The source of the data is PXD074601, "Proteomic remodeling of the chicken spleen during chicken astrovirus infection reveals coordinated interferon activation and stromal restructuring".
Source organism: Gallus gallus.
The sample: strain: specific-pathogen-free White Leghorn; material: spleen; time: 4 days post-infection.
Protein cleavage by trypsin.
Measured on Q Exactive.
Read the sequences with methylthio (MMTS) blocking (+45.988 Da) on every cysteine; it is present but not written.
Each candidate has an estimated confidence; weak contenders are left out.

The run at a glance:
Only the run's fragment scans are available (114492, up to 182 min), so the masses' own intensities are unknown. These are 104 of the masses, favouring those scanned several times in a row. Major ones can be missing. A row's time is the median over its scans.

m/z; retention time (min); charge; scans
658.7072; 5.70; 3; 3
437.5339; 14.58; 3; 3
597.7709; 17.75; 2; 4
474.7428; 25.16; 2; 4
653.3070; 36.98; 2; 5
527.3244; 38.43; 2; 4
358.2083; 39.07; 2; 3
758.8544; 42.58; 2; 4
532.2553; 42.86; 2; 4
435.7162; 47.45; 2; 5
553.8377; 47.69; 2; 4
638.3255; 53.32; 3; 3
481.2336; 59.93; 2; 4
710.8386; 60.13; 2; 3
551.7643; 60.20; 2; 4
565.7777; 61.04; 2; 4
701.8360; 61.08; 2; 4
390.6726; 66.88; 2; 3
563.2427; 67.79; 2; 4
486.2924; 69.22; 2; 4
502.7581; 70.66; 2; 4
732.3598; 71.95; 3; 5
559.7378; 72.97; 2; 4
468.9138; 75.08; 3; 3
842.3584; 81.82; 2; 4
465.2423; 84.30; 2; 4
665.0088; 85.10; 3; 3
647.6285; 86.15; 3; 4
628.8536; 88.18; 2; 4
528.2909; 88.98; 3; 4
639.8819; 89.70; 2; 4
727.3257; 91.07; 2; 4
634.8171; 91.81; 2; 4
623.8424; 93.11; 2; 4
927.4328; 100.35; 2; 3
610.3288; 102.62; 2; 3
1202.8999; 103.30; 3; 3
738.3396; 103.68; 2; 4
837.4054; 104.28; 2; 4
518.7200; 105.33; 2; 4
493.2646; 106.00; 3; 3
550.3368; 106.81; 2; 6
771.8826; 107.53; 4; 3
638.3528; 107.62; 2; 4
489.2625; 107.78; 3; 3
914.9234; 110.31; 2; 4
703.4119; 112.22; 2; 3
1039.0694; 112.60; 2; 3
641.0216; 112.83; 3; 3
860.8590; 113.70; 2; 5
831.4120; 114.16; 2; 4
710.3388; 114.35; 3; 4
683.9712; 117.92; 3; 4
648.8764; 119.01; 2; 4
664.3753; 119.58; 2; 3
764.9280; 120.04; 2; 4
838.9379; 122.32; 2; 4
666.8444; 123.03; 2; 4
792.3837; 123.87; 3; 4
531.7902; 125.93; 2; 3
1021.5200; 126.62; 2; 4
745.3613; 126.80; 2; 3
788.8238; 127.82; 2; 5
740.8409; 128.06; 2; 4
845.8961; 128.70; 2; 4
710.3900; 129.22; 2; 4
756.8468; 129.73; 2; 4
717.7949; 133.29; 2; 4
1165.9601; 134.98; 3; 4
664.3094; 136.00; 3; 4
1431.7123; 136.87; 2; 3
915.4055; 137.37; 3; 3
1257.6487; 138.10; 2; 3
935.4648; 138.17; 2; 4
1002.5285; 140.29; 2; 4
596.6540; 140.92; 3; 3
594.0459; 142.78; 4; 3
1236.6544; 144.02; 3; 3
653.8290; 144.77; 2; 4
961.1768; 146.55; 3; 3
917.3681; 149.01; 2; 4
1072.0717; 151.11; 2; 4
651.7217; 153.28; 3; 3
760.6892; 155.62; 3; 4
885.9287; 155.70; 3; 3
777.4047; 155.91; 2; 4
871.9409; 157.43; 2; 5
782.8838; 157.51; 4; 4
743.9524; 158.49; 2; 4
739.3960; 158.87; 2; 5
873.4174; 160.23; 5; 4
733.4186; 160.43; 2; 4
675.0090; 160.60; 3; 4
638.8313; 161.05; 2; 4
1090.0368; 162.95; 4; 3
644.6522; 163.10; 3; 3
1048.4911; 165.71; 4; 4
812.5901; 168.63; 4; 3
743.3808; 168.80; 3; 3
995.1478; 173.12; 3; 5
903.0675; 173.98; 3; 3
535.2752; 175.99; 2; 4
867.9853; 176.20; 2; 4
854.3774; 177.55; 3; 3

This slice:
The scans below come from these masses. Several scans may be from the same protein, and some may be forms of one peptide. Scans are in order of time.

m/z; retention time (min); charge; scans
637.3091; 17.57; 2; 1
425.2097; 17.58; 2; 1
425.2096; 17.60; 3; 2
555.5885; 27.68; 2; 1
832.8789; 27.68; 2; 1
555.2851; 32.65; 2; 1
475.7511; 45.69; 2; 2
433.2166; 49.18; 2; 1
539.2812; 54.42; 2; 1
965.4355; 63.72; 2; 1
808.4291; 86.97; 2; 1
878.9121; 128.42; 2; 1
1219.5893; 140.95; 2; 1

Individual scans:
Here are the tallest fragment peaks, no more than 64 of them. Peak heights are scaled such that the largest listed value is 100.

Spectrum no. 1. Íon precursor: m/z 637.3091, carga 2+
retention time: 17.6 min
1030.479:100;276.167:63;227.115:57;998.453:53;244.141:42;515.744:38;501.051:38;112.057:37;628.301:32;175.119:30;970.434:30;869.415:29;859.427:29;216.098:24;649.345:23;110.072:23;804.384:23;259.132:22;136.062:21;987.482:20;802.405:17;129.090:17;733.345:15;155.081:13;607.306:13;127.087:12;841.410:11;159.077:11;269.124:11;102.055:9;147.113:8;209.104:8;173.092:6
Annotated peaks:
175.119 y1
276.167 y2
733.345 y7
804.384 y8
1030.479 y10
515.744 y10²⁺
244.141 b2
869.415 b9
998.453 b10
227.115 b2-NH3
841.410 a9
628.301 p-H2O²⁺
102.055 imm(E)
Top candidate: SRPEAAGAEETR, probability 99%

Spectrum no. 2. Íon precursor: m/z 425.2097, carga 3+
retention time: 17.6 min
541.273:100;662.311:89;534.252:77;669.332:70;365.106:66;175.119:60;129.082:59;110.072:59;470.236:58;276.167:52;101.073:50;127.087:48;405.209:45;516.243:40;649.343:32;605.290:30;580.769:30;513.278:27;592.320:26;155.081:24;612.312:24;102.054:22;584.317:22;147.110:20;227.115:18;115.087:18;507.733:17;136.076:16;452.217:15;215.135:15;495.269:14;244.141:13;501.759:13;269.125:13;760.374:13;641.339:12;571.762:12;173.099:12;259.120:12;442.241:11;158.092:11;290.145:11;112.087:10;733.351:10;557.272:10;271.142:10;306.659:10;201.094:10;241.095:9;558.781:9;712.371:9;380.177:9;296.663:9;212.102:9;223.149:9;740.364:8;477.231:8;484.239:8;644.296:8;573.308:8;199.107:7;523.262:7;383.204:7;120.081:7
The same neutral mass as scan 1, at another charge and at about the same time. Shared peaks include that scan's b2, y1, y2 and y7.
Annotated peaks:
175.119 y1
276.167 y2
405.209 y3
534.252 y4
605.290 y5
662.311 y6
733.351 y7
244.141 b2
470.236 b4
541.273 b5
271.142 b5²⁺
612.312 b6
306.659 b6²⁺
669.332 b7
740.364 b8
158.092 y1-NH3
516.243 y4-H2O
259.120 y4-NH3²⁺
644.296 y6-H2O
227.115 b2-NH3
523.262 b5-H2O
442.241 a4
513.278 a5
584.317 a6
641.339 a7
712.371 a8
383.204 int(RPE)
102.054 imm(E)
112.087 imm(R-NH3)
Top candidate: SRPEAAGAEETR, probability 99%

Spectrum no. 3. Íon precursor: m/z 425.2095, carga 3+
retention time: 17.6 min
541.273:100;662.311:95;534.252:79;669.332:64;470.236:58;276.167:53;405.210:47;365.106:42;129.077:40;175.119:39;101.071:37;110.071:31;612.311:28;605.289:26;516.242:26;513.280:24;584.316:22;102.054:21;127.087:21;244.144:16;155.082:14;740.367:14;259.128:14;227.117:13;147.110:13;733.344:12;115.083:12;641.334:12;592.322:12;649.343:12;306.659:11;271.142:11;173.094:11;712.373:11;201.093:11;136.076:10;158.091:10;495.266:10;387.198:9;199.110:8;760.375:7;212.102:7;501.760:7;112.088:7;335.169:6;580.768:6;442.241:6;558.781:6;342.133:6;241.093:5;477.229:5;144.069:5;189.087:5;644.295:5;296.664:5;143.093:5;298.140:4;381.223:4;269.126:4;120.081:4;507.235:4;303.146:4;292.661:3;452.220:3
Same precursor as scan 2 and at about the same time. Shared peaks include scan 2's b8, y1, y2, y3, y4, y5, y6 and y7.
Annotated peaks:
175.119 y1
276.167 y2
405.210 y3
534.252 y4
605.289 y5
303.146 y5²⁺
662.311 y6
733.344 y7
470.236 b4
541.273 b5
271.142 b5²⁺
612.311 b6
306.659 b6²⁺
669.332 b7
335.169 b7²⁺
740.367 b8
158.091 y1-NH3
387.198 y3-H2O
516.242 y4-H2O
644.295 y6-H2O
507.235 y10-NH3²⁺
227.117 b2-NH3
442.241 a4
513.280 a5
584.316 a6
641.334 a7
712.373 a8
298.140 int(PEA)
102.054 imm(E)
112.088 imm(R-NH3)
Top candidate: SRPEAAGAEETR, probability 99%

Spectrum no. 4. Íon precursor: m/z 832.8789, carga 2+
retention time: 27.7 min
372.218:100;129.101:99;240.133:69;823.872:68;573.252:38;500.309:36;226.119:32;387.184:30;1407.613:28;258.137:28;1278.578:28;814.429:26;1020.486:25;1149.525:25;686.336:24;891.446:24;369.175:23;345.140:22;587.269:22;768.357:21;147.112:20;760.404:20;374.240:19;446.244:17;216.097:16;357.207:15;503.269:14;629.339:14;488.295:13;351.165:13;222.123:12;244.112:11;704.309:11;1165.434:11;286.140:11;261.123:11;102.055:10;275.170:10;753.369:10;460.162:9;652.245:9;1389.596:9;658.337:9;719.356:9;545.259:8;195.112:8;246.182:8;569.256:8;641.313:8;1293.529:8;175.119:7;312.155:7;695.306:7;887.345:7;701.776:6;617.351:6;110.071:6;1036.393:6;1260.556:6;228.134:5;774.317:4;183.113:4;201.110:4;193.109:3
Annotated peaks:
147.112 y1
275.170 y2
372.218 y3
500.309 y4
760.404 y6
891.446 y7
1020.486 y8
1149.525 y9
1278.578 y10
1407.613 y11
704.309 y11²⁺
768.357 y12²⁺
387.184 b3
774.317 b6
1036.393 b8
1165.434 b9
1293.529 b10
129.101 y1-H2O
1260.556 y10-H2O
1389.596 y11-H2O
695.306 y11-H2O²⁺
240.133 b2-H2O
369.175 b3-H2O
887.345 b7-H2O
102.055 a1
823.872 p-H2O²⁺
226.119 int(PQ)
Top candidate: EKEEEEMMEKPQK, probability 99%

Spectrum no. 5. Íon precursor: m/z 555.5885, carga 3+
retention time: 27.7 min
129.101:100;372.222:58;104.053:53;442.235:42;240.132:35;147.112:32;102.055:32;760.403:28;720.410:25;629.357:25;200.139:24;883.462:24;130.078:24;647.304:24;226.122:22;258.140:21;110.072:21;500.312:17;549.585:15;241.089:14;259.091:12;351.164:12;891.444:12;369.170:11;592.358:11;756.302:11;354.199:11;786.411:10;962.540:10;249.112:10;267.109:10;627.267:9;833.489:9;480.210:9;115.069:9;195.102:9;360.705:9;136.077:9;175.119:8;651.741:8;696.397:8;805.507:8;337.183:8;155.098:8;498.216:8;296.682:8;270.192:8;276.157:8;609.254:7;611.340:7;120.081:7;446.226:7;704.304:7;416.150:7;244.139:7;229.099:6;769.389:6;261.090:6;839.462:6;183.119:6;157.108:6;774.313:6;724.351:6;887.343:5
The same neutral mass as scan 4, at another charge and at about the same time. Recurring here: that scan's b6, y1, y3, y4, y6, y7 and y11²⁺.
Annotated peaks:
147.112 y1
372.222 y3
500.312 y4
629.357 y5
760.403 y6
891.444 y7
446.226 y7²⁺
704.304 y11²⁺
258.140 b2
774.313 b6
129.101 y1-H2O
611.340 y5-H2O
240.132 b2-H2O
369.170 b3-H2O
498.216 b4-H2O
627.267 b5-H2O
756.302 b6-H2O
887.343 b7-H2O
102.055 a1
549.585 p-H2O³⁺
104.053 imm(M)
Top candidate: EKEEEEMMEKPQK, probability 99%
Likely also present: RLPPQQIEK, 2+, precursor 554.83. Ions: b2 270.192, b6 720.410, b7 833.489, y7 839.462, b8 962.540

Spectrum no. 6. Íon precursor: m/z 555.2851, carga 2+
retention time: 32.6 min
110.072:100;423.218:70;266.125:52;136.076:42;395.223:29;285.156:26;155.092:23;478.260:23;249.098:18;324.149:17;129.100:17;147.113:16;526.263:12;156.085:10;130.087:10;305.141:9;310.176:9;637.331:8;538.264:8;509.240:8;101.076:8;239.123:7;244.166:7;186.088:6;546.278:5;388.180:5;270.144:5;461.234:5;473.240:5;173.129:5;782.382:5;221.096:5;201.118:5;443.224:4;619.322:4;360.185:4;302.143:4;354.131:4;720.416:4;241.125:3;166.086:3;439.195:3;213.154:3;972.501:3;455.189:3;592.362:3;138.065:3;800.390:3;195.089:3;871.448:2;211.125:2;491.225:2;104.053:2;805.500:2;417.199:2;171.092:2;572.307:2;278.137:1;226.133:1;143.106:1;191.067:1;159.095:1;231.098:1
Annotated peaks:
147.113 y1
310.176 y2
473.240 y3
572.307 y4
871.448 y7
972.501 y8
439.195 b4
538.264 b5
637.331 b6
800.390 b7
129.100 y1-H2O
130.087 y1-NH3
619.322 b6-H2O
782.382 b7-H2O
546.278 p-H2O²⁺
110.072 imm(H)
136.076 imm(Y)
Top candidate: HTEAVVYYK, probability 99%

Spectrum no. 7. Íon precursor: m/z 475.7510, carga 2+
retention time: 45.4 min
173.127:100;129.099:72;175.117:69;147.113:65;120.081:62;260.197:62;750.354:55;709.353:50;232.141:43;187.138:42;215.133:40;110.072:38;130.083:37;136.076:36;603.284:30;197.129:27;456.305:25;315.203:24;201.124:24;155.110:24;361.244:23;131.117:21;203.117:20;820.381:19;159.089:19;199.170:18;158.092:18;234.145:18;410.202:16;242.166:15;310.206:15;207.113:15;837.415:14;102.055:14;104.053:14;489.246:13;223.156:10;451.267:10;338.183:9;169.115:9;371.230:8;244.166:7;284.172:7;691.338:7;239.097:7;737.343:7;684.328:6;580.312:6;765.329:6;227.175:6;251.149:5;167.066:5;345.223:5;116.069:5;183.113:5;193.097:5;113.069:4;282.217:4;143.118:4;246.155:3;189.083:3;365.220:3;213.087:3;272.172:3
Annotated peaks:
175.117 y1
338.183 y2
451.267 y3
580.312 y4
709.353 y5
837.415 y6
158.092 y1-NH3
691.338 y5-H2O
820.381 y6-NH3
410.202 y6-H2O²⁺
102.055 imm(E)
136.076 imm(Y)
Top candidate: LQEELYR, probability 95%

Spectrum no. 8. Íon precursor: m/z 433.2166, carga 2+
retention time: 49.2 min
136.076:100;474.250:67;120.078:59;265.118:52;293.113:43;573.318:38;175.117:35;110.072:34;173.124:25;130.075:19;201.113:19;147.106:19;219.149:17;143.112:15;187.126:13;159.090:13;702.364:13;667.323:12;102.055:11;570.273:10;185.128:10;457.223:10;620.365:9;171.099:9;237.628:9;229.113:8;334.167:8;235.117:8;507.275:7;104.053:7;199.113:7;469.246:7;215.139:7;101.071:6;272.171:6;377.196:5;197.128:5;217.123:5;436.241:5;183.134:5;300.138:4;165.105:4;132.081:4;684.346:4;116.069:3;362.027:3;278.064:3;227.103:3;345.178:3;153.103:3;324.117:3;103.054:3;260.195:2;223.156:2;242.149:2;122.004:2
Annotated peaks:
175.117 y1
377.196 y3
474.250 y4
237.628 y4²⁺
573.318 y5
702.364 y6
293.113 b2
457.223 y4-NH3
229.113 y4-NH3²⁺
684.346 y6-H2O
265.118 a2
197.128 int(VP)
300.138 int(PMA)
102.055 imm(E)
104.053 imm(M)
136.076 imm(Y)
Top candidate: YEVPMAR, probability 99%

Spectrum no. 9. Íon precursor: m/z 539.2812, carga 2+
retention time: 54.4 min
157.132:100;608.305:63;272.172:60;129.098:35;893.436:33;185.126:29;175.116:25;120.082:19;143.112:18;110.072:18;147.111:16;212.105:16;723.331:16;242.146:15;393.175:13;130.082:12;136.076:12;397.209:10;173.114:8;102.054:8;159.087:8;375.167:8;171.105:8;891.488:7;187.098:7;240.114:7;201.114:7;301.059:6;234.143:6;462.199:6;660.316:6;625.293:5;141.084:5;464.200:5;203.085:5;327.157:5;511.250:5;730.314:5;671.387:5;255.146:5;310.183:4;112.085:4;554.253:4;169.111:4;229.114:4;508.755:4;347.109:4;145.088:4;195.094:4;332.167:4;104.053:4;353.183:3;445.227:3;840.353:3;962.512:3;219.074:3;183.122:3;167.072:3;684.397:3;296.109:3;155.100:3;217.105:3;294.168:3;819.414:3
Annotated peaks:
147.111 y1
234.143 y2
397.209 y3
511.250 y4
608.305 y5
723.331 y6
893.436 y8
185.126 b2
242.146 b3
157.132 a2
375.167 int(PNY)
462.199 int(PNYS)
136.076 imm(Y)
Top candidate: AIGIDPNYSK, probability 99%

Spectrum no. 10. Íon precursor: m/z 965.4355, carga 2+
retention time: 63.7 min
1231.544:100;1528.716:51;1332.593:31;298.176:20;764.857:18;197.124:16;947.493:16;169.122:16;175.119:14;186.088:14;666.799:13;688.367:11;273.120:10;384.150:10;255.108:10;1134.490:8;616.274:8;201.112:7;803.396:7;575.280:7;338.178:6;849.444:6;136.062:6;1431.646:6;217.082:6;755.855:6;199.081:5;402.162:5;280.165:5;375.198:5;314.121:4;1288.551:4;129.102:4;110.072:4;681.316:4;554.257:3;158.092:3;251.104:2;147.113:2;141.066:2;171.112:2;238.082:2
Annotated peaks:
175.119 y1
375.198 y3
575.280 y5
688.367 y6
803.396 y7
1134.490 y10
1231.544 y11
616.274 y11²⁺
1332.593 y12
666.799 y12²⁺
1431.646 y13
1528.716 y14
764.857 y14²⁺
186.088 b2
273.120 b3
402.162 b4
755.855 y14-H2O²⁺
255.108 b3-H2O
384.150 b4-H2O
681.316 b7-H2O
158.092 a2
217.082 int(SE)
280.165 int(PVT-H2O)
298.176 int(PVT)
Top candidate: ANSEPVTPSEDDIAEAER, probability 99%

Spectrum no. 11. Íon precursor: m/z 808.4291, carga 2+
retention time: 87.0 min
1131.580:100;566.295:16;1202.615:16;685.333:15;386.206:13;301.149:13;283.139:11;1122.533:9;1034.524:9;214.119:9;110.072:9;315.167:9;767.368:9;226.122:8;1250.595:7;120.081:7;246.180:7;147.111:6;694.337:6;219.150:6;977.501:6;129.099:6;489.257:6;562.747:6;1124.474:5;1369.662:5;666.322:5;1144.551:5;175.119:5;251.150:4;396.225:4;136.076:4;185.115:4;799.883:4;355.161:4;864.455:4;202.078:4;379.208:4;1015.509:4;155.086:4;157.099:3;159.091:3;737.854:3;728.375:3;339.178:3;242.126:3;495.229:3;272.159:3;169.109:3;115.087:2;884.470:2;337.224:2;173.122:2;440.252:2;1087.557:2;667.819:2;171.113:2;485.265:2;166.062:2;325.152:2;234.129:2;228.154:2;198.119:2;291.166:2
Annotated peaks:
175.119 y1
379.208 y3
666.322 y6
767.368 y7
977.501 y9
489.257 y9²⁺
1034.524 y10
1131.580 y11
566.295 y11²⁺
1202.615 y12
214.119 b2
301.149 b3
485.265 b5
283.139 b3-H2O
396.225 b4-H2O
272.159 int(SLA)
315.167 int(NSL)
386.206 int(NSLA)
120.081 imm(F)
Top candidate: VNSLAPGPITGTEGFR, probability 99%

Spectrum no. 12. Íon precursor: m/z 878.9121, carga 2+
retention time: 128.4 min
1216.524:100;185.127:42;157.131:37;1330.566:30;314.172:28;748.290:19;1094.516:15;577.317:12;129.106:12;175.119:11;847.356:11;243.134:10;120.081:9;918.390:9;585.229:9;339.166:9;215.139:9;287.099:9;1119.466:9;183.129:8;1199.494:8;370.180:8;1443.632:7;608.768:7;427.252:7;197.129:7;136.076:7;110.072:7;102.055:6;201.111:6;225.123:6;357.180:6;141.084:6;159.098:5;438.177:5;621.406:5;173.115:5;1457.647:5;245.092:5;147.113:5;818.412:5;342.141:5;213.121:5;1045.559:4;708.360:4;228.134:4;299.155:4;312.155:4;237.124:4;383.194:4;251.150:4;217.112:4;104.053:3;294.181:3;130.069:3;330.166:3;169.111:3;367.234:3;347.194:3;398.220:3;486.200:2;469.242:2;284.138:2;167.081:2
Annotated peaks:
175.119 y1
585.229 y4
748.290 y5
847.356 y6
918.390 y7
1119.466 y9
1216.524 y10
608.768 y10²⁺
1330.566 y11
1443.632 y12
185.127 b2
314.172 b3
427.252 b4
1199.494 y10-NH3
708.360 b7-NH3
157.131 a2
215.139 int(IE-CO)
225.123 int(IE-H2O)
228.134 int(LN)
243.134 int(IE)
339.166 int(ELN-H2O)
357.180 int(ELN)
469.242 int(PSNAV)
102.055 imm(E)
120.081 imm(F)
136.076 imm(Y)
Top candidate: AIELNPSNAVYFCNR, probability 99%

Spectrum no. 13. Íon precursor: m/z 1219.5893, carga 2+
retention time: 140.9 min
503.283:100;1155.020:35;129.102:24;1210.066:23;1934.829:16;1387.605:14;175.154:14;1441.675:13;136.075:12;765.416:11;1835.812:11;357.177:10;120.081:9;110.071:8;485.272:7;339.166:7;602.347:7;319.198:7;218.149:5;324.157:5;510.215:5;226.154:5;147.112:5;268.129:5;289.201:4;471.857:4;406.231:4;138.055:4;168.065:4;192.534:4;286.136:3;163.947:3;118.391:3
Annotated peaks:
147.112 y1
218.149 y2
319.198 y3
406.231 y4
503.283 y5
602.347 y6
765.416 y7
1441.675 y13
1155.020 y21²⁺
226.154 b2
1387.605 b12
1835.812 b16
129.102 y1-H2O
485.272 y5-H2O
1210.066 p-H2O²⁺
324.157 int(PPE)
357.177 int(PSTA)
510.215 int(PPEAD)
120.081 imm(F)
136.075 imm(Y)
Top candidate: KPPEADMNIFEDIGDYVPSTAK at M+1, probability 99%

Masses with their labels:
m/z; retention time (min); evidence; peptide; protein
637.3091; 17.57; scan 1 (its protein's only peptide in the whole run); SRPEAAGAEETR; ALG9 (rests on one peptide)
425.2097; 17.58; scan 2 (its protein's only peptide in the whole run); SRPEAAGAEETR; ALG9 (rests on one peptide)
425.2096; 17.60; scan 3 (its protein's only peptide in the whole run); SRPEAAGAEETR; ALG9 (rests on one peptide)
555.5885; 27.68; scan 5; EKEEEEMMEKPQK; IK cytokine (Q5ZHM2)
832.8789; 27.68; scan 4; EKEEEEMMEKPQK; IK cytokine (Q5ZHM2)
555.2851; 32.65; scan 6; HTEAVVYYK; SGTA
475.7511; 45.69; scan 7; LQEELYR; PECAM1
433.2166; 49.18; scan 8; YEVPMAR; PECAM1
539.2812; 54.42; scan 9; AIGIDPNYSK; SGTA
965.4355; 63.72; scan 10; ANSEPVTPSEDDIAEAER; SGTA
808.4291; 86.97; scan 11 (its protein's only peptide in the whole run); VNSLAPGPITGTEGFR; DECR2 (rests on one peptide)
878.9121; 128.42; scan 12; AIELNPSNAVYFCNR; SGTA
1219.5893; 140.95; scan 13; KPPEADMNIFEDIGDYVPSTAK at M+1; IK cytokine (Q5ZHM2)

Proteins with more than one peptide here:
- Scans 4, 5 and 13: 2 peptides of IK cytokine (IK, Q5ZHM2). These scans cover residues 182-194 and 310-331 of its 553 residues.
- Scans 6, 9, 10 and 12: 4 peptides of Small glutamine-rich tetratricopeptide repeat-containing protein beta (SGTA, A0A8V1AGW4). These scans cover residues 75-92, 116-130, 150-159 and 174-182 of its 330 residues.
- Scans 7 and 8: 2 peptides of Platelet endothelial cell adhesion molecule (PECAM1, A0A8V1AN16). These scans cover residues 84-90 and 168-174 of its 736 residues.